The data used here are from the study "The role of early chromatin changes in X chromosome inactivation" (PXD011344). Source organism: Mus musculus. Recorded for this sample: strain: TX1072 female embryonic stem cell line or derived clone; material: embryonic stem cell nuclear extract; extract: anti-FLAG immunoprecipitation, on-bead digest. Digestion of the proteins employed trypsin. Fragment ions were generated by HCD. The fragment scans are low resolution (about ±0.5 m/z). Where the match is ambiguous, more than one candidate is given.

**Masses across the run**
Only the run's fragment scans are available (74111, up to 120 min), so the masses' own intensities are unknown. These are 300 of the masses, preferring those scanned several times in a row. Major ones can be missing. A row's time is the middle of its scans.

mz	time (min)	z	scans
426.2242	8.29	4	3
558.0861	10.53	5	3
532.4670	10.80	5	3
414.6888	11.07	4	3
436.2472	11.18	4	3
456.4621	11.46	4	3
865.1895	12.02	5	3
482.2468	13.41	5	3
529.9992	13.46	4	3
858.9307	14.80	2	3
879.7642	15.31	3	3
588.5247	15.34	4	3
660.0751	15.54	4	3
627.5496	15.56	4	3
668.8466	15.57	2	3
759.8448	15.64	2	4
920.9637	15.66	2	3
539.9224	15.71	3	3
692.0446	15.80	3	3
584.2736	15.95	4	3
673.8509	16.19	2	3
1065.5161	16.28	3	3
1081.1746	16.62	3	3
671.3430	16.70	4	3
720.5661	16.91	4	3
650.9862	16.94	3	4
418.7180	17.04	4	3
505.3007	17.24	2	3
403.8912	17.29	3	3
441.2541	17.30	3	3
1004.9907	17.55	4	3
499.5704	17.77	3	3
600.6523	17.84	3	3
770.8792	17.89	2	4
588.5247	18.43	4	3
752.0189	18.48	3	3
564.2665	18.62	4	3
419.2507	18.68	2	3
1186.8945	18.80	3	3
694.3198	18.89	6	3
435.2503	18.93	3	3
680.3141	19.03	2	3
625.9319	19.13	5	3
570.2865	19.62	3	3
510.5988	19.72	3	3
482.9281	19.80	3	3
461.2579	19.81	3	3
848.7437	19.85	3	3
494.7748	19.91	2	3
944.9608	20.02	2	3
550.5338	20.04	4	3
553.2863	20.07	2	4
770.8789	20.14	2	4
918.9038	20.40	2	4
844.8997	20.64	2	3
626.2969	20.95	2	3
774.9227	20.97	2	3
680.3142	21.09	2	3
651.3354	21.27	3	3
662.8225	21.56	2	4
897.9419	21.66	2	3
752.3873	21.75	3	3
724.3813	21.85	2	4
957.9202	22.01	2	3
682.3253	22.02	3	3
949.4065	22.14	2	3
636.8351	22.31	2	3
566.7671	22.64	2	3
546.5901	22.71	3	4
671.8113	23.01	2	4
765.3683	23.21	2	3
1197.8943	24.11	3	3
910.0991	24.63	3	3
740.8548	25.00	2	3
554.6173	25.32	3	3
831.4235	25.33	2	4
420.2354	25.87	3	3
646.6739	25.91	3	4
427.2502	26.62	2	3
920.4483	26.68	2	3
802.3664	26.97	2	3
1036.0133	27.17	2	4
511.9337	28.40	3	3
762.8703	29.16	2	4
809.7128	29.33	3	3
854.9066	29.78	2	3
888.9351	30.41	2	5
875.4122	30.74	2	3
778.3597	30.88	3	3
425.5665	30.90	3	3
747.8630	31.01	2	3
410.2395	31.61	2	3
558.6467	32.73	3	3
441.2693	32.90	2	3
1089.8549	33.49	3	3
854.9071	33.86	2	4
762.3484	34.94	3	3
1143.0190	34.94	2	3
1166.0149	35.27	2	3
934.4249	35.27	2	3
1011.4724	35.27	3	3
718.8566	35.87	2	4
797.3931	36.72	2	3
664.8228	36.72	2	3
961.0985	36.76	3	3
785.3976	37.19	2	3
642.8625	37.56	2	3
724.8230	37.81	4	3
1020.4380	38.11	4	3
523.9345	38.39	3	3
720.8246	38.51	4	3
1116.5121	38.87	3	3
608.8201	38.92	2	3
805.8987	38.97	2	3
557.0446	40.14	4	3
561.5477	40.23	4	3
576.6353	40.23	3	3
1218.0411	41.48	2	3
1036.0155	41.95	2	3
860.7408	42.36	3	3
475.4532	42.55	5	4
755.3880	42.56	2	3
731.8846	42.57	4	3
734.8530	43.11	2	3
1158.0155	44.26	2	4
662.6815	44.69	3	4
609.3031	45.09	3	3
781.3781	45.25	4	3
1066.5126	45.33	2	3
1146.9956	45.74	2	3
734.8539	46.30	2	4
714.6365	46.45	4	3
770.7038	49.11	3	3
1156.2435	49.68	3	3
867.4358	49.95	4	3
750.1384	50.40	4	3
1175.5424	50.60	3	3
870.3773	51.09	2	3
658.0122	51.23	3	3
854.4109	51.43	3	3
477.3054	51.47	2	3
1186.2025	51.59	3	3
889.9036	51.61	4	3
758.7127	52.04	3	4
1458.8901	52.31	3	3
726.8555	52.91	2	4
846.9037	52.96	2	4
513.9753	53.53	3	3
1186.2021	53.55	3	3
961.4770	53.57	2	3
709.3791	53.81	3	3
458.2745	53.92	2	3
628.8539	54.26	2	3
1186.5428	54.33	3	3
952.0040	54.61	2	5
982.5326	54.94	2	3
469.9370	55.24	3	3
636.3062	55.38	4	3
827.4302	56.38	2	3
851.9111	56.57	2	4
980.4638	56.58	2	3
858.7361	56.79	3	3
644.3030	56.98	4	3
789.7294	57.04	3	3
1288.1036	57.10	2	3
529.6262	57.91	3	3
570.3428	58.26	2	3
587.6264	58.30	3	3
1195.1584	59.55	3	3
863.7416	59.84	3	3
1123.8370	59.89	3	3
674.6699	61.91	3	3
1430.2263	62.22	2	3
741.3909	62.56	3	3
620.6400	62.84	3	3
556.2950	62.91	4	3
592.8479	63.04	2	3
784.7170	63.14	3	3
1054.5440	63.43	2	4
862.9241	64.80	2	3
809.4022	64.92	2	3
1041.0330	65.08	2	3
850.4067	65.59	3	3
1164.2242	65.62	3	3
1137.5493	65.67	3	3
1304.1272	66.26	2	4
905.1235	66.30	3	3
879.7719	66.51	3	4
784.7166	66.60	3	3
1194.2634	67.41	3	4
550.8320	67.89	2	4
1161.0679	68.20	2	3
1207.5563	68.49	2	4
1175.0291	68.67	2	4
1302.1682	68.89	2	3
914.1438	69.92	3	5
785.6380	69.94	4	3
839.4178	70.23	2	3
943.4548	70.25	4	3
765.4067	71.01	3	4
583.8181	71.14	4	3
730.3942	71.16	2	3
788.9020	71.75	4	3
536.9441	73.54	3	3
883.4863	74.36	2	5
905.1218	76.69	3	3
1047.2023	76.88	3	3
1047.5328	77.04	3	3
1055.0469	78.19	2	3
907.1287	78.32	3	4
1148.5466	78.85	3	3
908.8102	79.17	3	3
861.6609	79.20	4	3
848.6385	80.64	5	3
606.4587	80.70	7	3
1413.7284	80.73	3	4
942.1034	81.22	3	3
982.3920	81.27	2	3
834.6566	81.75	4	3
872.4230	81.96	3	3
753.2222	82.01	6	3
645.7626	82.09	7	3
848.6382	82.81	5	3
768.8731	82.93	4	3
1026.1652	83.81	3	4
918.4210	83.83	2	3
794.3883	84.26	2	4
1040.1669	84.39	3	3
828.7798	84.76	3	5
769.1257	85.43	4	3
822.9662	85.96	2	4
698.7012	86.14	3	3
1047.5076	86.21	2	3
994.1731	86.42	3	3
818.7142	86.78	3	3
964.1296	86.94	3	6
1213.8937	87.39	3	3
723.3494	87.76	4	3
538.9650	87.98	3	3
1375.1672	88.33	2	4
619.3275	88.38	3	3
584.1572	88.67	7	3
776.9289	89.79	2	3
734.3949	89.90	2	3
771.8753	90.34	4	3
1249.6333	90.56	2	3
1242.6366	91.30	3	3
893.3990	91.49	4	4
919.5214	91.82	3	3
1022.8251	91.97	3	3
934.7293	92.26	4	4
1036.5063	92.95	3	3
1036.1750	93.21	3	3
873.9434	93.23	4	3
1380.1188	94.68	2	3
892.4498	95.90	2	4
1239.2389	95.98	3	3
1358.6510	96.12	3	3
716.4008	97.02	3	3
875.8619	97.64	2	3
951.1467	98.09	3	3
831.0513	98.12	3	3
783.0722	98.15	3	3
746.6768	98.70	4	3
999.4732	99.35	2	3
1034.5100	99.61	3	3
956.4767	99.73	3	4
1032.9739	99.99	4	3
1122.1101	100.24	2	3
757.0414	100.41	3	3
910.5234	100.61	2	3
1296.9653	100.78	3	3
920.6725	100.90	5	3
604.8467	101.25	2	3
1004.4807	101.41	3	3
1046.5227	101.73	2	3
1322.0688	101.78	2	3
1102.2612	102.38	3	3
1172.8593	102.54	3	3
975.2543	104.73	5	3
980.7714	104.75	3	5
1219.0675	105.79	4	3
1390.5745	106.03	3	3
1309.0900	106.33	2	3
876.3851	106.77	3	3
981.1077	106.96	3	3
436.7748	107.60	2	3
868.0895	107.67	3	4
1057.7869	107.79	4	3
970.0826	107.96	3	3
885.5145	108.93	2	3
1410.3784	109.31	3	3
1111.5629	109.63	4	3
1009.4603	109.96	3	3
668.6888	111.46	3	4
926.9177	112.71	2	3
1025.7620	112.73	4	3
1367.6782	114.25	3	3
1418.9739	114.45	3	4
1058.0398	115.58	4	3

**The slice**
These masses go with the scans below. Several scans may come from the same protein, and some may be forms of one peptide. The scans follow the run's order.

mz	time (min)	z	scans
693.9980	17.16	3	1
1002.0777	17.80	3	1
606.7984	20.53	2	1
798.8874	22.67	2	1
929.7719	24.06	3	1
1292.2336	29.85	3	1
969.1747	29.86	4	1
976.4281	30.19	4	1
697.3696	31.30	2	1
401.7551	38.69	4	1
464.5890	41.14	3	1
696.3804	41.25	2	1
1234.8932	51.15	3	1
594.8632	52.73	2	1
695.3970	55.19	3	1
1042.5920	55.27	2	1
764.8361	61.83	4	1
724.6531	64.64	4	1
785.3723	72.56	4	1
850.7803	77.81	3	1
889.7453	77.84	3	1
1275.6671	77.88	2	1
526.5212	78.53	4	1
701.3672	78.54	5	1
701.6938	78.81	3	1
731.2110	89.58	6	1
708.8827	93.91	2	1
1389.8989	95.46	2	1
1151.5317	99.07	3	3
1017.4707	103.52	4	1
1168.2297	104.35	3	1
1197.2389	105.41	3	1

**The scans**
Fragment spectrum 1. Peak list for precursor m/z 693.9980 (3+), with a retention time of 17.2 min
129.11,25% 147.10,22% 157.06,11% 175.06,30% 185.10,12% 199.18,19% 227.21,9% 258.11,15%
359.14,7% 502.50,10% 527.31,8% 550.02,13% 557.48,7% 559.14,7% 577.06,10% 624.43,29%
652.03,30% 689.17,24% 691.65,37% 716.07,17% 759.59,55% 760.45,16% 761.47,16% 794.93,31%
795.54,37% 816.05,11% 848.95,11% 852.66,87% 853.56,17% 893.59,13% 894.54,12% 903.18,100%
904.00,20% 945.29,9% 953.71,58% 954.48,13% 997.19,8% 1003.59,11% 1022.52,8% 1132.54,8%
Fragment annotation: y8 at 1003.59 | y8++ at 502.50 | y9 at 1132.54 | y11++ at 652.03 | y12++ at 716.07 | y13++ at 759.59 | y14++ at 794.93 | y15++ at 852.66 | y18++ at 997.19 | b4-H2O at 359.14 | a2 at 147.10 | b2-H2O or y1-H2O at 157.06 | y1 or b2 at 175.06 | b3-H2O or y2-H2O at 258.11 | y16++ or b17++ at 903.18 | y17++ or b18++ at 953.71
Interpretation: SSTTDASQGLEDKEQNLTR [99%]
Protein: Zinc finger, C3H1-type containing (Zfc3h1, B2RT41)

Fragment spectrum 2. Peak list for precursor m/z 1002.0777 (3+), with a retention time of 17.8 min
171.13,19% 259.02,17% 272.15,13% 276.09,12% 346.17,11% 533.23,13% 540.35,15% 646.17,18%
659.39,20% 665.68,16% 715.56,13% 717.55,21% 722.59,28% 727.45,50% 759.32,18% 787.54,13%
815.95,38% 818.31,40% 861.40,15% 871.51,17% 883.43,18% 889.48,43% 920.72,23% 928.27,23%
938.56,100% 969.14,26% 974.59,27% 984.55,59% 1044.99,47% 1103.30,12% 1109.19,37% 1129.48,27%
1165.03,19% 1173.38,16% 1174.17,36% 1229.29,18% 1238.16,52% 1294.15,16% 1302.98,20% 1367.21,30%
Fragment annotation: y3 at 346.17 | y10 at 1129.48 | y12++ at 665.68 | y13++ at 722.59 | y20++ at 1109.19 | y21++ at 1173.38 | y22++ at 1238.16 | y23++ at 1302.98 | y24++ at 1367.21 | y26+++ at 969.14 | b2 at 171.13 | b3 at 272.15 | b6 at 659.39 | b12++ at 717.55 | b17++ at 938.56
Interpretation: VATEEEEEEEEEGANSIEDSNSNHGNR [90%]
Protein: Zinc finger protein 318 (Znf318, Q99PP2)

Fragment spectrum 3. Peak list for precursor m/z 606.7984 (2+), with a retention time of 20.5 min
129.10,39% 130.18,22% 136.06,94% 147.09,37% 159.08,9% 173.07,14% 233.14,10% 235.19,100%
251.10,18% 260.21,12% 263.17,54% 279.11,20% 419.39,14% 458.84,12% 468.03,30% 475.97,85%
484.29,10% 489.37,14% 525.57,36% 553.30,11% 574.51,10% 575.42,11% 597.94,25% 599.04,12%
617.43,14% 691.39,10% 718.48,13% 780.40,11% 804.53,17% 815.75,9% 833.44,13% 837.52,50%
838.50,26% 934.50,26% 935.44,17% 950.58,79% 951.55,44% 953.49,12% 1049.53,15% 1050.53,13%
Fragment annotation: y1 at 147.09 | y2 at 260.21 | y4 at 574.51 | y6 at 718.48 | y7 at 833.44 | y8 at 934.50 | y8++ at 468.03 | y9 at 1049.53 | y9++ at 525.57 | b2 at 279.11 | b8 at 953.49 | y1-H2O at 129.10 | a2 at 251.10 | parent-H2O++ at 597.94 | imm W at 159.08 | y8 M+1 at 935.44 | y9 M+1 at 1050.53
Interpretation: YDTDGSKWIK [99%]
Protein: Actin-related protein 3 (Actr3, Q99JY9)

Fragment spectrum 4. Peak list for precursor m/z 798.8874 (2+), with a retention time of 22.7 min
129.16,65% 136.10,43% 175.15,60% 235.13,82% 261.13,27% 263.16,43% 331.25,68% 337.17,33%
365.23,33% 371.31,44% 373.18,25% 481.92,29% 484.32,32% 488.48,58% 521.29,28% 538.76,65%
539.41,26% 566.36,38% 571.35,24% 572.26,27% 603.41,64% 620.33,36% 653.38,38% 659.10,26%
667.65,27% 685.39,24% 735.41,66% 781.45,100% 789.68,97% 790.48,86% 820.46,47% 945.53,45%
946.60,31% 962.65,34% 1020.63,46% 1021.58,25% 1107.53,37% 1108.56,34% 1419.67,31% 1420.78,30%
Fragment annotation: y1 at 175.15 | y2 at 331.25 | y7 at 962.65 | y7++ at 481.92 | y8++ at 538.76 | y9++ at 603.41 | y10++ at 667.65 | b2 at 263.16 | b4 at 521.29 | y4-H2O at 571.35 | y4-NH3 at 572.26 | y10-H2O++ at 659.10 | a2 at 235.13 | parent-H2O++ at 789.68
Interpretation: YVEENPLYEERR [99%]
Protein: Zinc finger protein 318 (Znf318, Q99PP2)

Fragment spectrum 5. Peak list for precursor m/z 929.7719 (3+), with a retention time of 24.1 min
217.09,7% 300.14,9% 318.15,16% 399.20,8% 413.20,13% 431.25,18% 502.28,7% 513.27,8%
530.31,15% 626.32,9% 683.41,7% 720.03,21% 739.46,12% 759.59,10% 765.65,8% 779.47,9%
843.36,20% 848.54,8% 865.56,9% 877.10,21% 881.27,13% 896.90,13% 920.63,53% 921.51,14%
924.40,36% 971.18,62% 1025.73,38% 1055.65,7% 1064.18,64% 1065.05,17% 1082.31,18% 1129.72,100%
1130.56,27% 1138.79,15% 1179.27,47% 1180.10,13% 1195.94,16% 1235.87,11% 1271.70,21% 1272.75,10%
Fragment annotation: y6 at 683.41 | y15++ at 848.54 | y16++ at 877.10 | y17++ at 920.63 | y18++ at 971.18 | y19++ at 1064.18 | y20++ at 1129.72 | y21++ at 1179.27 | y22++ at 1235.87 | b2 at 217.09 | b3 at 318.15 | b4 at 431.25 | b5 at 530.31 | b24+++ at 881.27 | b3-H2O at 300.14 | b4-H2O or y4-NH3 at 413.20
Interpretation: TDTLVMWTSGSSQNDTHKDRPPEGK [99%]
Protein: Zinc finger protein 318 (Znf318, Q99PP2)

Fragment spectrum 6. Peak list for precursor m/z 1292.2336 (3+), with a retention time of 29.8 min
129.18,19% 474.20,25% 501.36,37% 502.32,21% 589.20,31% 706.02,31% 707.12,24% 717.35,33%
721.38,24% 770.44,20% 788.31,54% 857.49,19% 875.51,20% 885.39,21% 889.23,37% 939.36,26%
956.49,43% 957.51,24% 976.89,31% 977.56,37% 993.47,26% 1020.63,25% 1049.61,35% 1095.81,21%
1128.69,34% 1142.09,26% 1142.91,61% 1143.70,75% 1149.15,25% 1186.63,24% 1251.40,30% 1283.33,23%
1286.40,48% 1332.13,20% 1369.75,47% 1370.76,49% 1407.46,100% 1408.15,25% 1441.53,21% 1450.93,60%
Fragment annotation: y4 at 501.36 | y15++ at 885.39 | y17++ at 976.89 | y18++ at 1020.63 | y20++ at 1128.69 | y25++ at 1407.46 | y26++ at 1450.93 | y30+++ at 1095.81 | b5 at 474.20 | b6 at 589.20 | b7 at 717.35 | b8 at 788.31 | b9 at 875.51 | b10-H2O at 956.49 | y1-H2O or y2-H2O++ at 129.18 | b28++ or y26-H2O++ at 1441.53 | b10-H2O M+1 at 957.51
Interpretation: ASSDLDQASVSPSEEDSESPSESEKTSDQDFTPEKK via the M+1 peak [55%] / ASSDLDQASVSPSEEDSESPSESEKTSDQ(deam)DFTPEKK [35%]
Protein: Hepatoma-derived growth factor-related protein 2 (Hdgfl2, Q3UMU9)

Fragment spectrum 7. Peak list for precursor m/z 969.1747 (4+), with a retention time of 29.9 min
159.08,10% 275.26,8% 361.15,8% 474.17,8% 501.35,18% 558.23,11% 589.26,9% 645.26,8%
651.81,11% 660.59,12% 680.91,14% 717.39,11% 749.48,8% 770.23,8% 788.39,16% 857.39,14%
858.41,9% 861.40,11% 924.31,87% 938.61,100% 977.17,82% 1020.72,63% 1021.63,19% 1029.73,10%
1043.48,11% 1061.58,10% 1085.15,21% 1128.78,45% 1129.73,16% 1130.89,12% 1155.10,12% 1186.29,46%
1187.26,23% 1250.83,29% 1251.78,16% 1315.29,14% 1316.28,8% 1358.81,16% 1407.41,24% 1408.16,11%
Fragment annotation: y2 at 275.26 | y4 at 501.35 | y6 at 749.48 | y17++ at 977.17 | y18++ at 1020.72 | y18+++ at 680.91 | y19++ at 1085.15 | y20++ at 1128.78 | y21++ at 1186.29 | y22++ at 1250.83 | y23++ at 1315.29 | y24++ at 1358.81 | y25++ at 1407.41 | y25+++ at 938.61 | y28+++ at 1029.73 | b2 at 159.08 | b4 at 361.15 | b5 at 474.17 | b6 at 589.26 | b7 at 717.39 | b8 at 788.39 | b11 at 1061.58 | b8-H2O at 770.23 | b9-H2O at 857.39 | b11-H2O at 1043.48 | b9-H2O M+1 at 858.41
Interpretation: ASSDLDQASVSPSEEDSESPSESEKTSDQDFTPEKK [99%]
Protein: Hepatoma-derived growth factor-related protein 2 (Hdgfl2, Q3UMU9)

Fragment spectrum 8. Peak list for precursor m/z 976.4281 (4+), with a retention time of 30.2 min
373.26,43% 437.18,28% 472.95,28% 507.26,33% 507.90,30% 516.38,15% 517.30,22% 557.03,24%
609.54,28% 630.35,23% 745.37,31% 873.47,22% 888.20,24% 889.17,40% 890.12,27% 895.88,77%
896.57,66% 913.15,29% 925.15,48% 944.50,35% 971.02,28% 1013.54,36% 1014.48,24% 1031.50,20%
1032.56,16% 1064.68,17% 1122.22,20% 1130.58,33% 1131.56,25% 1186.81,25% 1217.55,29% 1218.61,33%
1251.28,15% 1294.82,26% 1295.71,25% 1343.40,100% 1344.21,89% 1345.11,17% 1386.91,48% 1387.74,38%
Fragment annotation: y3 at 373.26 | y16++ at 913.15 | y19++ at 1064.68 | y20++ at 1122.22 | y21++ at 1186.81 | y22++ at 1251.28 | y23++ at 1294.82 | y24++ at 1343.40 | y24+++ at 895.88 | y25++ at 1386.91 | y25+++ at 925.15 | b5 at 517.30 | b6 at 630.35 | b7 at 745.37 | b8 at 873.47 | b8++ at 437.18 | b9 at 944.50 | b9++ at 472.95 | b10 at 1031.50 | b10++ at 516.38 | b11 at 1130.58 | b12 at 1217.55 | b12++ at 609.54 | b17++ at 888.20 | b10-H2O or b29+++ at 1013.54 | b10 M+1 at 1032.56
Interpretation: RASSDLDQASVSPSEEDSESPSESEKTSDQDFTPEK via the M+1 peak [98%]
Protein: Hepatoma-derived growth factor-related protein 2 (Hdgfl2, Q3UMU9)

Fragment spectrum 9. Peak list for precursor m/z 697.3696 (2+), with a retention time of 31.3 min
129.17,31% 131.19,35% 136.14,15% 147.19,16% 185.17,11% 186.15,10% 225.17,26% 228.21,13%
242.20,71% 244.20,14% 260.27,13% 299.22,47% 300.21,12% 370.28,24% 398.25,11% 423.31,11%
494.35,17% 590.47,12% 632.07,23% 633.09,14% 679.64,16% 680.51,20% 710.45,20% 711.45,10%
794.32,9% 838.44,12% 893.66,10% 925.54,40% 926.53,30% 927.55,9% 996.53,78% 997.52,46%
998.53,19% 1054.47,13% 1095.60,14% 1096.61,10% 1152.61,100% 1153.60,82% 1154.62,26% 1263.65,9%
Fragment annotation: y1 at 147.19 | y2 at 260.27 | y3 at 423.31 | y4 at 494.35 | y6 at 710.45 | y7 at 838.44 | y8 at 925.54 | y9 at 996.53 | y10 at 1095.60 | y11 at 1152.61 | b2 at 242.20 | b3 at 299.22 | b4 at 398.25 | y1-H2O at 129.17 | y12-NH3 at 1263.65 | y12-H2O++ at 632.07 | b2-NH3 at 225.17 | a4 at 370.28 | imm Y at 136.14 | y6 M+1 at 711.45 | y8 M+1 at 926.53 | y9 M+1 at 997.52 | y10 M+1 at 1096.61 | y11 M+1 at 1153.60
Interpretation: LQGVASQSEAYLK [99%]
Protein: E3 ubiquitin-protein ligase TTC3 (Ttc3, O88196)

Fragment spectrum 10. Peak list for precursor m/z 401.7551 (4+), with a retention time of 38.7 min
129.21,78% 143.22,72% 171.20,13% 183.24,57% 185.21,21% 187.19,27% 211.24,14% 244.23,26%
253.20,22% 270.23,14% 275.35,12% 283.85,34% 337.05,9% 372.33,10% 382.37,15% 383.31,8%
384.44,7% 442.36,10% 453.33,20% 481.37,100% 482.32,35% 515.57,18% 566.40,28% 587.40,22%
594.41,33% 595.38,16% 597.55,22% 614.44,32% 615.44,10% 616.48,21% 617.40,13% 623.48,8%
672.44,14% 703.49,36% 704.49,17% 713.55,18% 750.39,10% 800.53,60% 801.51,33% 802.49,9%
Fragment annotation: y5 at 616.48 | y6 at 703.49 | y7 at 800.53 | b2 at 270.23 | b4 at 481.37 | b5 at 594.41 | y1-H2O at 129.21 | b2-NH3 at 253.20 | b8-H2O++ at 442.36 | a4 at 453.33 | a5 at 566.40 | b4 M+1 at 482.32 | b5 M+1 at 595.38 | y6 M+1 at 704.49 | y7 M+1 at 801.51
Interpretation: IRPNLPIPSTVLRK [99%]
Protein: Zinc finger protein 318 (Znf318, Q99PP2)

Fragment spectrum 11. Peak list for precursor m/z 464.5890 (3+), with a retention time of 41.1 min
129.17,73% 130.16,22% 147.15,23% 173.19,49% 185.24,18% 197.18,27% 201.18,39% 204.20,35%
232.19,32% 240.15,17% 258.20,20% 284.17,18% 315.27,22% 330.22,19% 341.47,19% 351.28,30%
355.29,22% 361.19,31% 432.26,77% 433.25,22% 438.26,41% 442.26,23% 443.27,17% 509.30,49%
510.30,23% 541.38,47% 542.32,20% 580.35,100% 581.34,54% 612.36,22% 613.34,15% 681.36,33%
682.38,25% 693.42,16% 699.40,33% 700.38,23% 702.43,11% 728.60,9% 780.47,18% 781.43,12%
Fragment annotation: y1 at 147.15 | y2 at 204.20 | y3 at 351.28 | y4 at 438.26 | y5 at 509.30 | y6 at 580.35 | y7 at 693.42 | y8 at 780.47 | b2 at 258.20 | b3 at 355.29 | b5 at 541.38 | b6 at 612.36 | b7 at 699.40 | y1-H2O at 129.17 | b2-H2O at 240.15 | b4 or b9++ at 442.26 | y5 M+1 at 510.30 | b5 M+1 at 542.32
Interpretation: KEPSVASIAASFGK [99%]
Protein: Zinc finger protein 318 (Znf318, Q99PP2)

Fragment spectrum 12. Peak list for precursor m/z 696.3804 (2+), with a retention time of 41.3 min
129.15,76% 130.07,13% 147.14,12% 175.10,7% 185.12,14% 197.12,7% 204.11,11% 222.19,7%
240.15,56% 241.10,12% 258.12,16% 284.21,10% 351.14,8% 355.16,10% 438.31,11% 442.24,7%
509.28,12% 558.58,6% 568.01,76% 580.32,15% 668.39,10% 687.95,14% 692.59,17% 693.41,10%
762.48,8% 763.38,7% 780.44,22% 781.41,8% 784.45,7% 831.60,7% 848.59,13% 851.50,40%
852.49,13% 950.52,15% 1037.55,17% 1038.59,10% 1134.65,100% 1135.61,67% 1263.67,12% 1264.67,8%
Same neutral mass as scan 11, at another charge and at about the same time. The peaks in common include scan 11's y1, y2, y3, y4, y5, y6, y7 and y8.
Fragment annotation: y1 at 147.14 | y2 at 204.11 | y3 at 351.14 | y4 at 438.31 | y5 at 509.28 | y6 at 580.32 | y7 at 693.41 | y8 at 780.44 | y9 at 851.50 | y10 at 950.52 | y11 at 1037.55 | y12 at 1134.65 | y12++ at 568.01 | y13 at 1263.67 | b2 at 258.12 | b3 at 355.16 | b4 at 442.24 | y1-H2O at 129.15 | y8-H2O at 762.48 | b2-H2O at 240.15 | a8 at 784.45 | y8 M+1 at 781.41 | y9 M+1 at 852.49 | y11 M+1 at 1038.59 | y12 M+1 at 1135.61 | y13 M+1 at 1264.67
Interpretation: KEPSVASIAASFGK [99%]
Protein: Zinc finger protein 318 (Znf318, Q99PP2)

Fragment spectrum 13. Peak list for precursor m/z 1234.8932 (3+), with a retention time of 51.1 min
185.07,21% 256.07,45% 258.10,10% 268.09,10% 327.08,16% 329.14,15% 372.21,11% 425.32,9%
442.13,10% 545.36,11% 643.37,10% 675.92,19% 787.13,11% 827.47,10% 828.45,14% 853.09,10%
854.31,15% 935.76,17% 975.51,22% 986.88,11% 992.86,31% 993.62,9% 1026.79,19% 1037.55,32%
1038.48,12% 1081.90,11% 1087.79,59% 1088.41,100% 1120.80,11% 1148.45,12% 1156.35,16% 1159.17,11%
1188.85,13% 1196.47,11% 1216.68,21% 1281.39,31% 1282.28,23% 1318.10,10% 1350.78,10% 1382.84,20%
Fragment annotation: y7++ at 425.32 | y12 at 1350.78 | y12++ at 675.92 | y21++ at 1188.85 | y28+++ at 992.86 | y29+++ at 1026.79 | y31+++ at 1087.79 | b2 at 185.07 | b3 at 256.07 | b4 at 327.08 | b5 at 442.13 | b25-H2O++ at 1196.47
Interpretation: (ac)-AAAADPSTPASSGLSPKEEGELEDGEISDDDNSRSR [60%] / anything else [40%]
Protein: Zinc finger, C3H1-type containing (Zfc3h1, B2RT41), if the peptide is right

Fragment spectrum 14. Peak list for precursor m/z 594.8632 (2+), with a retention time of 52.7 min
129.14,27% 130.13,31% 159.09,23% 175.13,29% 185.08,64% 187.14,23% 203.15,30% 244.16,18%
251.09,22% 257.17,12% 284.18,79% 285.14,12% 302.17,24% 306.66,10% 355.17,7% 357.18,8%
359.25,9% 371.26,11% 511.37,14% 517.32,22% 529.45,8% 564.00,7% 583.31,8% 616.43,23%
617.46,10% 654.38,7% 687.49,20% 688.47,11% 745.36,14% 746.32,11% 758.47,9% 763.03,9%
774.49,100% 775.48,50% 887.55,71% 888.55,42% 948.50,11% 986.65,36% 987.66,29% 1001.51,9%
Fragment annotation: y3 at 359.25 | y5 at 517.32 | y6 at 616.43 | y7 at 687.49 | y8 at 774.49 | y9 at 887.55 | y10 at 986.65 | b2 at 203.15 | b3 at 302.17 | y1-H2O at 129.14 | y1-NH3 at 130.13 | b2-H2O at 185.08 | b3-H2O at 284.18 | b7-H2O at 654.38 | a2 at 175.13 | y6 M+1 at 617.46 | y7 M+1 at 688.47 | y8 M+1 at 775.48 | y9 M+1 at 888.55 | y10 M+1 at 987.66
Interpretation: TTVISAVGTIVK [99%]
Protein: SAP30-binding protein (Sap30bp, Q02614)

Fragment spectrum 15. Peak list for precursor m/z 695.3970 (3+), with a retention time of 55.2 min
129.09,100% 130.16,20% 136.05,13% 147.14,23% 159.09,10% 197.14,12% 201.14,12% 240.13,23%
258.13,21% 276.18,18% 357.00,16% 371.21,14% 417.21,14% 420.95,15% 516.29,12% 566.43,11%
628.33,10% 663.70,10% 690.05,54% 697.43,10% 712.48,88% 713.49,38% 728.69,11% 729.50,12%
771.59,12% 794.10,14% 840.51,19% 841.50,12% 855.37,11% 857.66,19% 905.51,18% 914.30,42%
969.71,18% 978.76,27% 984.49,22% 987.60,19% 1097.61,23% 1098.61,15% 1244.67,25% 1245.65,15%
Fragment annotation: y1 at 147.14 | y4 at 417.21 | y5 at 516.29 | y7 at 712.48 | y7++ at 357.00 | y8 at 840.51 | y8++ at 420.95 | y9 at 987.60 | y15++ at 857.66 | y16++ at 914.30 | y17++ at 978.76 | b2 at 258.13 | b3 at 371.21 | b5 at 628.33 | b7 at 855.37 | b8 at 984.49 | b9 at 1097.61 | b10 at 1244.67 | y1-H2O at 129.09 | b2-H2O at 240.13 | b17++ or y17-H2O++ at 969.71 | y7 M+1 at 713.49 | y8 M+1 at 841.50 | b9 M+1 at 1098.61 | b10 M+1 at 1245.65
Interpretation: KELQELNELFKPVVAAQK [99%]
Protein: Zinc finger CCCH domain-containing protein 15 (Zc3h15, Q3TIV5)

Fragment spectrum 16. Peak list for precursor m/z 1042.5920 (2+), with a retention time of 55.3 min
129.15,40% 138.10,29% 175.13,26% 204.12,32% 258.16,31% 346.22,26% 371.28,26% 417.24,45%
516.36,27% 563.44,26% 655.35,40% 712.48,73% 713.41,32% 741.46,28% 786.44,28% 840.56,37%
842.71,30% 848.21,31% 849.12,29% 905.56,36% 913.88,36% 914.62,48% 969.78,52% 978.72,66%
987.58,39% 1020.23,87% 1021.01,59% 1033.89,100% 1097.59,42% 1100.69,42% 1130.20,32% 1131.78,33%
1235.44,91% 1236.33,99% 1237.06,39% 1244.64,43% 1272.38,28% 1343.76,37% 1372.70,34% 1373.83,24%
The same neutral mass as scan 15, in a different charge state and at about the same time. Recurring here: scan 15's b10, y4, y5, y7, y8, y9, y16++ and y17++.
Fragment annotation: y3 at 346.22 | y4 at 417.24 | y5 at 516.36 | y7 at 712.48 | y8 at 840.56 | y9 at 987.58 | y10 at 1100.69 | y12 at 1343.76 | y16++ at 913.88 | y17++ at 978.72 | b2 at 258.16 | b3 at 371.28 | b6 at 741.46 | b9 at 1097.59 | b10 at 1244.64 | b11 at 1372.70 | y1-H2O at 129.15 | parent-H2O++ at 1033.89 | y7 M+1 at 713.41 | b11 M+1 at 1373.83
Interpretation: KELQELNELFKPVVAAQK [99%]
Protein: Zinc finger CCCH domain-containing protein 15 (Zc3h15, Q3TIV5)

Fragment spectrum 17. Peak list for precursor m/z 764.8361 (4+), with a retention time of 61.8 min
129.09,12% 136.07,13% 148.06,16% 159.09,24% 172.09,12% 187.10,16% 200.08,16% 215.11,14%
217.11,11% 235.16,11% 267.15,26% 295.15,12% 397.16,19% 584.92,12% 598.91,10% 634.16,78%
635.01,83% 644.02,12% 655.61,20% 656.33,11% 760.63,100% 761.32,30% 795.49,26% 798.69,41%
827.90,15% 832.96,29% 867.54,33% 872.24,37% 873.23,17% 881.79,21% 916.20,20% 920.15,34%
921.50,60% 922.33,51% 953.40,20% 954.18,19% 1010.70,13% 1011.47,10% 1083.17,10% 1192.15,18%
Fragment annotation: y1 at 148.06 | y21++ at 1192.15 | y22+++ at 832.96 | y23+++ at 881.79 | y24+++ at 920.15 | y25+++ at 953.40 | b2 at 200.08 | b4-NH3 at 397.16 | b6-H2O at 656.33 | a2 at 172.09 | parent-H2O++++ at 760.63 | imm Y at 136.07
Interpretation: QAVDFLCNEGHIYSTVDDDHFKSTDAE [90%]
Protein: Replication protein A 32 kDa subunit (Rpa2, Q62193)

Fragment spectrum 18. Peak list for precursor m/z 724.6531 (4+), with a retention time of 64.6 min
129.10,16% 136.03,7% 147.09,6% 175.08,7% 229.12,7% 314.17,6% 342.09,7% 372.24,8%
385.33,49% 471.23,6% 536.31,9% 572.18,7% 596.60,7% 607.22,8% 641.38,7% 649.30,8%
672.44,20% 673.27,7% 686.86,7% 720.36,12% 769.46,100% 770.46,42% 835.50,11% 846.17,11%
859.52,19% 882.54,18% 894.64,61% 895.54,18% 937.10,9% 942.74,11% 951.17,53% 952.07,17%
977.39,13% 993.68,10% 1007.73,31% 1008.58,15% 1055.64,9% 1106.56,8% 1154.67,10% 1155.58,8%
Fragment annotation: y6 at 672.44 | y7 at 769.46 | y7++ at 385.33 | y8 at 882.54 | y27+++ at 937.10 | b2 at 175.08 | b7 at 649.30 | b9 at 859.52 | b11 at 1055.64 | b12 at 1154.67 | b18++ at 894.64 | b19++ at 951.17 | b20++ at 1007.73 | y1-H2O at 129.10 | parent-H2O++++ at 720.36 | y6 M+1 at 673.27 | y7 M+1 at 770.46 | b12 M+1 at 1155.58
Interpretation: SSGTSTKPLPVVKESSSDLLLPPDIISK [99%]
Protein: Zinc finger protein 318 (Znf318, Q99PP2)

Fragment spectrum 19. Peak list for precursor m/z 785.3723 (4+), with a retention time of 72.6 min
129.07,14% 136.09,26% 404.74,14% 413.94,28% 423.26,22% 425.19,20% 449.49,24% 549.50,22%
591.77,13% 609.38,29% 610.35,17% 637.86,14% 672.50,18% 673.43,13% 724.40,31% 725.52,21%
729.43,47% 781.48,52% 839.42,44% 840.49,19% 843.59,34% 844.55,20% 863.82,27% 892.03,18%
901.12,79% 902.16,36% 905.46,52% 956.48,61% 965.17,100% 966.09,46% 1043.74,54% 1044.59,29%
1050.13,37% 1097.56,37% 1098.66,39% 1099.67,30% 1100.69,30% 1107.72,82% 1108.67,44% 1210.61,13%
Fragment annotation: y3 at 423.26 | y5 at 609.38 | y6 at 724.40 | y7 at 839.42 | y14++ at 843.59 | y15++ at 901.12 | y16++ at 965.17 | y18++ at 1050.13 | y19++ at 1107.72 | b7 at 729.43 | b8++ at 413.94 | b11 at 1097.56 | b11++ at 549.50 | b12 at 1210.61 | b19++ at 1043.74 | y15-H2O++ at 892.03 | y7 M+1 at 840.49
Interpretation: LSDRLGSPVDGLQDMDRDDLTDDSVFTR [99%]
Protein: Zinc finger protein 318 (Znf318, Q99PP2)

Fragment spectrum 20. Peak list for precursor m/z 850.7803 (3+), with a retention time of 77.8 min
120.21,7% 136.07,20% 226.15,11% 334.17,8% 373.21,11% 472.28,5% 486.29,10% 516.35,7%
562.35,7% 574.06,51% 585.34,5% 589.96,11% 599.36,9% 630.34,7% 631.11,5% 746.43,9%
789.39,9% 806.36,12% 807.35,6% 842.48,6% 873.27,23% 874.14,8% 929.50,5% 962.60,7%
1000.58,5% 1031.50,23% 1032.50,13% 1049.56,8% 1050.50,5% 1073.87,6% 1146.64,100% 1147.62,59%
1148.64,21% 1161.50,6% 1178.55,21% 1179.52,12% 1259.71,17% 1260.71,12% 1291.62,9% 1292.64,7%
Fragment annotation: y5 at 562.35 | y7 at 746.43 | y9 at 962.60 | y10 at 1049.56 | y11 at 1146.64 | y11++ at 574.06 | y12 at 1259.71 | y12++ at 630.34 | y16++ at 873.27 | y20++ at 1073.87 | b3 at 334.17 | b8 at 806.36 | b10 at 1031.50 | b11 at 1178.55 | b11++ at 589.96 | b12 at 1291.62 | y8-NH3 at 842.48 | b8-NH3 at 789.39 | b11-NH3 at 1161.50 | imm F at 120.21 | imm Y at 136.07 | b8 M+1 at 807.35 | y10 M+1 at 1050.50 | y11 M+1 at 1147.62 | b11 M+1 at 1179.52 | y12 M+1 at 1260.71 | b12 M+1 at 1292.64
Interpretation: LGYAGNTEPQFIIPSCIAIKESAK [90%]
Protein: Actin-related protein 3 (Actr3, Q99JY9)

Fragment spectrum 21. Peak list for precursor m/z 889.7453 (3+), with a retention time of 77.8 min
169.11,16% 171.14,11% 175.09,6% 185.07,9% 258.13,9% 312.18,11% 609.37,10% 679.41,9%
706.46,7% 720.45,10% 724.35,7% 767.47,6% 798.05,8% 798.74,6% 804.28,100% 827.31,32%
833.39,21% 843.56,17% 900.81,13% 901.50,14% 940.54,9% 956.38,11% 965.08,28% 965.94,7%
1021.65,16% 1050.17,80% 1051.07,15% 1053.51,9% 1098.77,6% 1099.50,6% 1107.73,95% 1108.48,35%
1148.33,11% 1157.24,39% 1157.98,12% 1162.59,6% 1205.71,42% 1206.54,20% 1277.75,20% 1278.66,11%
Against scan 19, the neutral mass is about 471.25 Da lighter. Recurring here: that scan's y5, y6, y14++, y15++, y16++, y18++ and y19++. Shifted by that mass: scan 19's b7 to 258.13 (b3 here).
Fragment annotation: y1 at 175.09 | y5 at 609.37 | y6 at 724.35 | y8 at 940.54 | y9 at 1053.51 | y12++ at 720.45 | y14++ at 843.56 | y15++ at 900.81 | y16++ at 965.08 | y17++ at 1021.65 | y18++ at 1050.17 | y19++ at 1107.73 | y20++ at 1157.24 | y21++ at 1205.71 | y21+++ at 804.28 | y22+++ at 833.39 | y23++ at 1277.75 | b2 at 171.14 | b3 at 258.13 | y6-H2O at 706.46 | y19-H2O++ at 1098.77 | y22-H2O+++ at 827.31 | y16-NH3++ or y16-H2O++ at 956.38
Interpretation: LGSPVDGLQDMDRDDLTDDSVFTR [99%]
Protein: Zinc finger protein 318 (Znf318, Q99PP2)

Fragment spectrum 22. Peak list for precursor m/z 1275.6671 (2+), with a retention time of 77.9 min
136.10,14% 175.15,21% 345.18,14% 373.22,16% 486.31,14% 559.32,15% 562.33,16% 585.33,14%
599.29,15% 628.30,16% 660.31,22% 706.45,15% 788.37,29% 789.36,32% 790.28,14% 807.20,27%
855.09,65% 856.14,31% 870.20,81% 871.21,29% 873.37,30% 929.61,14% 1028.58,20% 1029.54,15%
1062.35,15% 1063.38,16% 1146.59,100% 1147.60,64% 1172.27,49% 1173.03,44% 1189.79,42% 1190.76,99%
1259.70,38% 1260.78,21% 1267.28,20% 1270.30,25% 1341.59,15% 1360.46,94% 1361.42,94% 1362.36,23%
The same neutral mass as scan 20, in a different charge state and at about the same time. Recurring here: that scan's y5, y11, y12 and y16++.
Fragment annotation: y5 at 562.33 | y11 at 1146.59 | y12 at 1259.70 | y16++ at 873.37 | y22++ at 1190.76 | b6-NH3 at 559.32 | b7-NH3 at 660.31 | b8-H2O at 788.37 | b8-NH3 at 789.36 | imm Y at 136.10 | b8-NH3 M+1 at 790.28 | y11 M+1 at 1147.60 | y12 M+1 at 1260.78
Interpretation: LGYAGNTEPQFIIPSCIAIKESAK [60%] / anything else [40%]
Protein: Actin-related protein 3 (Actr3, Q99JY9), if the peptide is right

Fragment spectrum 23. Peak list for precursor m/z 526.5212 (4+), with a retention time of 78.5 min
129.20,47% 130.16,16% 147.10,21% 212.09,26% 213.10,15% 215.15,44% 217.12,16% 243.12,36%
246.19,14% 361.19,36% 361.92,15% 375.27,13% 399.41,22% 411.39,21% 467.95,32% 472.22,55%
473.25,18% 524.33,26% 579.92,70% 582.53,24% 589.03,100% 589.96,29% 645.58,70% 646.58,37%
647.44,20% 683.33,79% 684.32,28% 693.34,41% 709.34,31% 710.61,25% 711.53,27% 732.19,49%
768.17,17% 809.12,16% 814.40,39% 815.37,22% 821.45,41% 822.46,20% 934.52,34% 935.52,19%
Fragment annotation: y1 at 147.10 | y2 at 246.19 | y6 at 693.34 | y7 at 821.45 | y7++ at 411.39 | y8 at 934.52 | y8++ at 467.95 | y9++ at 524.33 | y10++ at 589.03 | y11++ at 645.58 | y13++ at 768.17 | b4 at 472.22 | b6 at 683.33 | b7 at 814.40 | y1-H2O at 129.20 | b4 M+1 at 473.25 | b6 M+1 at 684.32 | b7 M+1 at 815.37 | y7 M+1 at 822.46 | y8 M+1 at 935.52
Interpretation: KPDMPNMLEILKDMNSVK [99%]
Protein: Mitochondrial fission regulator 1 (Mtfr1, Q99MB2)

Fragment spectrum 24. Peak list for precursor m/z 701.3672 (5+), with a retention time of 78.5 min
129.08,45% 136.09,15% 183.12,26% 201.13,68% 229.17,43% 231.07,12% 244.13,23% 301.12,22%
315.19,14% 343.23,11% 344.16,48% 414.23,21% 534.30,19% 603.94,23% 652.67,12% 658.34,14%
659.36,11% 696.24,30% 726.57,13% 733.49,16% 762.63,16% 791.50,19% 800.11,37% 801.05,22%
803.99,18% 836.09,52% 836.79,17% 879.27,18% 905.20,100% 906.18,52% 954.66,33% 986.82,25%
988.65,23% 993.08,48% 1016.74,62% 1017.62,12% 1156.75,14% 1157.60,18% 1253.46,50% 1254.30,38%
Fragment annotation: y2 at 244.13 | y3 at 301.12 | y4 at 414.23 | y7 at 733.49 | y11 at 1157.60 | y13++ at 726.57 | y14++ at 800.11 | y16++ at 905.20 | y16+++ at 603.94 | y17+++ at 658.34 | y22++ at 1253.46 | b2 at 229.17 | b3 at 344.16 | y1-H2O at 129.08 | a2 at 201.13 | y17++ or y27-H2O+++ at 986.82 | imm Y at 136.09
Interpretation: IDDIADGAVKPPPNKYPIFFFGTHETAFLGPK [90%]
Protein: Hepatoma-derived growth factor-related protein 2 (Hdgfl2, Q3UMU9)

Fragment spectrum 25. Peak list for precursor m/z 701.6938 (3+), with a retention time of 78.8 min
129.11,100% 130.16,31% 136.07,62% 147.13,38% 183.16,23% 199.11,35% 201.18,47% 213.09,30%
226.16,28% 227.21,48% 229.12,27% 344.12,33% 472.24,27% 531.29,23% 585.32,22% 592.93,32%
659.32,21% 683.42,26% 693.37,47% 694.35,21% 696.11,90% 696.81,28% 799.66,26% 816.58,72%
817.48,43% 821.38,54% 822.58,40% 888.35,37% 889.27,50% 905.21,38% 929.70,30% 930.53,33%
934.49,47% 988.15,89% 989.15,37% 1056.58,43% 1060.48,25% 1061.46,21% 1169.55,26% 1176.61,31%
The same neutral mass as scan 23, in a different charge state and at about the same time. Shared peaks include scan 23's b4, b6, y1, y6, y7 and y8.
Fragment annotation: y1 at 147.13 | y6 at 693.37 | y7 at 821.38 | y8 at 934.49 | y10 at 1176.61 | y14++ at 816.58 | y17++ at 988.15 | y17+++ at 659.32 | b2 at 226.16 | b4 at 472.24 | b6 at 683.42 | b9 at 1056.58 | b10 at 1169.55 | b10++ at 585.32 | b16++ at 929.70 | y1-H2O at 129.11 | y2-NH3 at 229.12 | b12-H2O++ at 696.81 | y6 M+1 at 694.35
Interpretation: KPDMPNMLEILKDMNSVK [99%]
Protein: Mitochondrial fission regulator 1 (Mtfr1, Q99MB2)

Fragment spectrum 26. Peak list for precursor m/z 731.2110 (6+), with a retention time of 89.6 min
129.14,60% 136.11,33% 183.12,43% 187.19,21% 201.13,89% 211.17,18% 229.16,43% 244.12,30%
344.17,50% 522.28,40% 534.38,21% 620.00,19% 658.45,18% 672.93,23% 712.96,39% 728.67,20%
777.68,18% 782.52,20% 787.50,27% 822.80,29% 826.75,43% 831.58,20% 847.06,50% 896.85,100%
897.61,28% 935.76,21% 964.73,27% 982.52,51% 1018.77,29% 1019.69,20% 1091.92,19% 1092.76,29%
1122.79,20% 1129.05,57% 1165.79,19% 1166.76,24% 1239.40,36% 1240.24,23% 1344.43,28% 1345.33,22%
Fragment annotation: y4 at 522.28 | y6 at 782.52 | y18++ at 1018.77 | y20++ at 1165.79 | y20+++ at 777.68 | y21++ at 1239.40 | y21+++ at 826.75 | y23++ at 1344.43 | y29+++ at 1129.05 | b2 at 229.16 | b3 at 344.17 | y1-H2O at 129.14 | y2-H2O at 244.12 | b2-H2O at 211.17 | a2 at 201.13 | y23+++ or b17++ at 896.85 | y19++ or b20-NH3++ at 1091.92 | y9 or y29-H2O+++ at 1122.79 | imm Y at 136.11
Interpretation: IDDIADGAVKPPPNKYPIFFFGTHETAFLGPKDLFPYDK via the M+1 peak [85%] / anything else [15%]
Protein: Hepatoma-derived growth factor-related protein 2 (Hdgfl2, Q3UMU9)

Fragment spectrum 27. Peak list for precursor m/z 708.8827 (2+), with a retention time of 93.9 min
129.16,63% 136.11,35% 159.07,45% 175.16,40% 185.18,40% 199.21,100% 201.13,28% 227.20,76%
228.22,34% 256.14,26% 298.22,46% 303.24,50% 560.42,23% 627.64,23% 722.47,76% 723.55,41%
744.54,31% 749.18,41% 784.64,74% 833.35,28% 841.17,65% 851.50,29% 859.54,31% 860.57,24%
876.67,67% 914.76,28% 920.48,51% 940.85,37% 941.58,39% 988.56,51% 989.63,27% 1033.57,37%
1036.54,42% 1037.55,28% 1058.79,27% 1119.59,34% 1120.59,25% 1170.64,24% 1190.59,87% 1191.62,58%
Fragment annotation: y6 at 744.54 | y7 at 859.54 | y8 at 988.56 | y9 at 1119.59 | y10 at 1190.59 | b2 at 227.20 | b3 at 298.22 | y1-H2O at 129.16 | a2 at 199.21 | y4 or y9++ at 560.42 | imm W at 159.07 | y8 M+1 at 989.63 | y9 M+1 at 1120.59 | y10 M+1 at 1191.62
Interpretation: ILAMEDALNWIK [99%]
Protein: E3 ubiquitin-protein ligase TTC3 (Ttc3, O88196)

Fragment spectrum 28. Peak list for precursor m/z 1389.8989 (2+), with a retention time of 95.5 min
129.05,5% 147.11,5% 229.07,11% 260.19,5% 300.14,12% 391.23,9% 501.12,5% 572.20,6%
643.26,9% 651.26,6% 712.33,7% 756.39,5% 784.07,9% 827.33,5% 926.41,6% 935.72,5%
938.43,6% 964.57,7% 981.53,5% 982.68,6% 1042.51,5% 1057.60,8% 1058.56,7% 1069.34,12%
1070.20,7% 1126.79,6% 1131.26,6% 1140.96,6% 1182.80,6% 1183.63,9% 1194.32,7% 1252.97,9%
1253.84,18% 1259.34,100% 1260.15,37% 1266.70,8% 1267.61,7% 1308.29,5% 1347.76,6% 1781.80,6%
Fragment annotation: none
Interpretation: no peptide assigned

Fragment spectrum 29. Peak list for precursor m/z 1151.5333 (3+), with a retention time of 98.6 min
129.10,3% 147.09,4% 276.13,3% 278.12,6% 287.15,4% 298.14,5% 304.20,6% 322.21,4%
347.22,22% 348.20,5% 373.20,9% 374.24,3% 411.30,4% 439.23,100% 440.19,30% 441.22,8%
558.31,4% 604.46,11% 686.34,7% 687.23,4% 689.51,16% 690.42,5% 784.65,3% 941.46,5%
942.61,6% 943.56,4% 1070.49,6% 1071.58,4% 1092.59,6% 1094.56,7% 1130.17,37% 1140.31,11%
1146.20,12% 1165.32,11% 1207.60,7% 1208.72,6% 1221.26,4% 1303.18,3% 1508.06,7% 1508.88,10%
Fragment annotation: y11 at 1207.60 | y13++ at 689.51 | y26++ at 1508.88 | b7++ at 439.23 | b13++ at 784.65 | b9-NH3 at 1092.59
Interpretation: THVVRFHECVEETELYCGLCGESIGERNSR [60%] / anything else [40%]
Protein: 43 kDa receptor-associated protein of the synapse (Rapsn, P12672), if the peptide is right

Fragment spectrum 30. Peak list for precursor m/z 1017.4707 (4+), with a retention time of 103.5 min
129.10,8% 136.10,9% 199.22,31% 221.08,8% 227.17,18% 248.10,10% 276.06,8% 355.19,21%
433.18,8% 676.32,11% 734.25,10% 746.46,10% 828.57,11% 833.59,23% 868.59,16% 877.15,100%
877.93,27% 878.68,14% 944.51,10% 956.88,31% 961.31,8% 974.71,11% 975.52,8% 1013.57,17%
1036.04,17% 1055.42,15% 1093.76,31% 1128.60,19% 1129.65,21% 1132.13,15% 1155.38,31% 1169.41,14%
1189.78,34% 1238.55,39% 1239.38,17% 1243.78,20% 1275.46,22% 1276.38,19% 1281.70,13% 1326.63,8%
Fragment annotation: y8 at 944.51 | y11 at 1275.46 | y14++ at 828.57 | y15++ at 877.15 | y21++ at 1243.78 | y25+++ at 974.71 | y27+++ at 1055.42 | y28+++ at 1093.76 | y32+++ at 1238.55 | b2 at 227.17 | b3 at 355.19 | b6 at 676.32 | b17++ at 961.31 | y1-H2O at 129.10 | b10-H2O at 1128.60 | b10-NH3 at 1129.65 | a2 at 199.22 | imm Y at 136.10 | y11 M+1 at 1276.38
Interpretation: LIQFCAIDELGTNYPKDMFDPHGWSEDSYYEALAK [90%]
Protein: SAP30-binding protein (Sap30bp, Q02614)

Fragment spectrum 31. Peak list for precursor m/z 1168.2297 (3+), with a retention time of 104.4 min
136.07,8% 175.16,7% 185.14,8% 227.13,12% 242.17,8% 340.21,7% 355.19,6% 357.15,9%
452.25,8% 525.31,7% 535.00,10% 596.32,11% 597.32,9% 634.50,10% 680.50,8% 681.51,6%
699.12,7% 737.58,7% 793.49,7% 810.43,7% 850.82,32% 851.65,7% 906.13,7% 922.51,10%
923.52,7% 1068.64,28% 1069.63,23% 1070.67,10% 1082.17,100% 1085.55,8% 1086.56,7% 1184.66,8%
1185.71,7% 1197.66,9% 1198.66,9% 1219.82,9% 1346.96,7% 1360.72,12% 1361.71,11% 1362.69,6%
Fragment annotation: y1 at 175.16 | y4 at 597.32 | y8 at 1068.64 | y8++ at 535.00 | y9 at 1197.66 | y10 at 1360.72 | y11++ at 737.58 | y13++ at 850.82 | y21++ at 1346.96 | b4 at 357.15 | b6 at 525.31 | b7 at 596.32 | b9 at 810.43 | b3-H2O at 242.17 | imm Y at 136.07 | y8 M+1 at 1069.63 | y10 M+1 at 1361.71
Interpretation: GSDPPAADVEIEYVTEEPEIYEPNFIFFKR via the M+1 peak [85%] / anything else [15%]
Protein: Splicing factor 3B subunit 2 (Sf3b2, Q3UJB0)

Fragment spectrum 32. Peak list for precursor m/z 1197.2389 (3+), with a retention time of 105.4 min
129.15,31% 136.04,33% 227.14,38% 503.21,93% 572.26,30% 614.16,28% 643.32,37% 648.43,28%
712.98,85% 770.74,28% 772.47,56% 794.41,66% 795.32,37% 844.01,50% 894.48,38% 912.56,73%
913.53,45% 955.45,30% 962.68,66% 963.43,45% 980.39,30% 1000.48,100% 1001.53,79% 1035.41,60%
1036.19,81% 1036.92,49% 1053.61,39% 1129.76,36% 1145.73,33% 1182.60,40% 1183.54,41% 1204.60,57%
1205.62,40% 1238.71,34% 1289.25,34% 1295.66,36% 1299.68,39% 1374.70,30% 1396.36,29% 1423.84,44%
Fragment annotation: y7 at 912.56 | y9 at 1204.60 | y12++ at 772.47 | b5 at 503.21 | b11 at 1053.61 | b12 at 1182.60 | b13 at 1295.66 | b13++ at 648.43 | b14++ at 712.98 | b15++ at 794.41 | b16++ at 844.01 | y1-H2O at 129.15 | a6 at 572.26 | b17++ or y7-H2O at 894.48 | imm Y at 136.04 | y7 M+1 at 913.53 | y9 M+1 at 1205.62
Interpretation: SRGSDPPAADVEIEYVTEEPEIYEPNFIFFK via the M+1 peak [85%] / anything else [15%]
Protein: Splicing factor 3B subunit 2 (Sf3b2, Q3UJB0)

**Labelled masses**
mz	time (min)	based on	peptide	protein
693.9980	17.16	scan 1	SSTTDASQGLEDKEQNLTR	Zfc3h1
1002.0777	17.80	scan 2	VATEEEEEEEEEGANSIEDSNSNHGNR	Znf318
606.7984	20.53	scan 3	YDTDGSKWIK	Actr3
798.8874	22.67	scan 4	YVEENPLYEERR	Znf318
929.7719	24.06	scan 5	TDTLVMWTSGSSQNDTHKDRPPEGK	Znf318
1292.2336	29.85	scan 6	ASSDLDQASVSPSEEDSESPSESEKTSDQDFTPEKK via the M+1 peak (uncertain)	Hdgfl2
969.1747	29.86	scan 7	ASSDLDQASVSPSEEDSESPSESEKTSDQDFTPEKK	Hdgfl2
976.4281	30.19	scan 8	RASSDLDQASVSPSEEDSESPSESEKTSDQDFTPEK via the M+1 peak	Hdgfl2
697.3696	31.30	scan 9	LQGVASQSEAYLK	Ttc3
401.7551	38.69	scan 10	IRPNLPIPSTVLRK	Znf318
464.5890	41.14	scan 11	KEPSVASIAASFGK	Znf318
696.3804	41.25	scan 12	KEPSVASIAASFGK	Znf318
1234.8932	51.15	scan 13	(ac)-AAAADPSTPASSGLSPKEEGELEDGEISDDDNSRSR (uncertain)	Zfc3h1, if the peptide is right
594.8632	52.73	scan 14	TTVISAVGTIVK	Sap30bp
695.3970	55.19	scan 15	KELQELNELFKPVVAAQK	Zc3h15
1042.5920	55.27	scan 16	KELQELNELFKPVVAAQK	Zc3h15
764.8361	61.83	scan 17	QAVDFLCNEGHIYSTVDDDHFKSTDAE	Rpa2
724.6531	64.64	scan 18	SSGTSTKPLPVVKESSSDLLLPPDIISK	Znf318
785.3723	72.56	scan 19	LSDRLGSPVDGLQDMDRDDLTDDSVFTR	Znf318
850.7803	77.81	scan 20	LGYAGNTEPQFIIPSCIAIKESAK	Actr3
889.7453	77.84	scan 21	LGSPVDGLQDMDRDDLTDDSVFTR	Znf318
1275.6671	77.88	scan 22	LGYAGNTEPQFIIPSCIAIKESAK (uncertain)	Actr3, if the peptide is right
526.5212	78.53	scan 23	KPDMPNMLEILKDMNSVK	Mtfr1
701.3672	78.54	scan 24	IDDIADGAVKPPPNKYPIFFFGTHETAFLGPK	Hdgfl2
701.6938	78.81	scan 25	KPDMPNMLEILKDMNSVK	Mtfr1
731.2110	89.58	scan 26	IDDIADGAVKPPPNKYPIFFFGTHETAFLGPKDLFPYDK via the M+1 peak	Hdgfl2
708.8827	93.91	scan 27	ILAMEDALNWIK	Ttc3
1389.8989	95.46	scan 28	unknown	-
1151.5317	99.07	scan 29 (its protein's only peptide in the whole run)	THVVRFHECVEETELYCGLCGESIGERNSR (uncertain)	Rapsn, if the peptide is right (rests on one peptide)
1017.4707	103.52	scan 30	LIQFCAIDELGTNYPKDMFDPHGWSEDSYYEALAK	Sap30bp
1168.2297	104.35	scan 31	GSDPPAADVEIEYVTEEPEIYEPNFIFFKR via the M+1 peak	Sf3b2
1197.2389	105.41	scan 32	SRGSDPPAADVEIEYVTEEPEIYEPNFIFFK via the M+1 peak	Sf3b2

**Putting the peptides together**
- Scans 2, 4, 5, 10, 11, 12, 18, 19 and 21: 8 peptides of Zinc finger protein 318 (Znf318, Q99PP2). These scans cover residues 199-226, 1189-1200, 1287-1300, 1373-1386, 1406-1433, 1720-1744 and 1812-1838 of its 2237 residues.
- Scans 3 and 20: 2 peptides of Actin-related protein 3 (Actr3, Q99JY9). These scans cover residues 19-42 and 245-254 of its 418 residues. Scan 22 may belong here too.
- Scans 6, 7, 8, 24 and 26: 4 peptides of Hepatoma-derived growth factor-related protein 2 (Hdgfl2, Q3UMU9). These scans cover residues 25-63 and 172-208 of its 669 residues.
- Scans 9 and 27: 2 peptides of E3 ubiquitin-protein ligase TTC3 (Ttc3, O88196). These scans cover residues 162-173 and 1640-1652 of its 1979 residues.
- Scans 14 and 30: 2 peptides of SAP30-binding protein (Sap30bp, Q02614). These scans cover residues 168-202 and 293-304 of its 308 residues.
- Scans 31 and 32: 2 peptides of Splicing factor 3B subunit 2 (Sf3b2, Q3UJB0). These scans cover residues 340-371 of its 878 residues.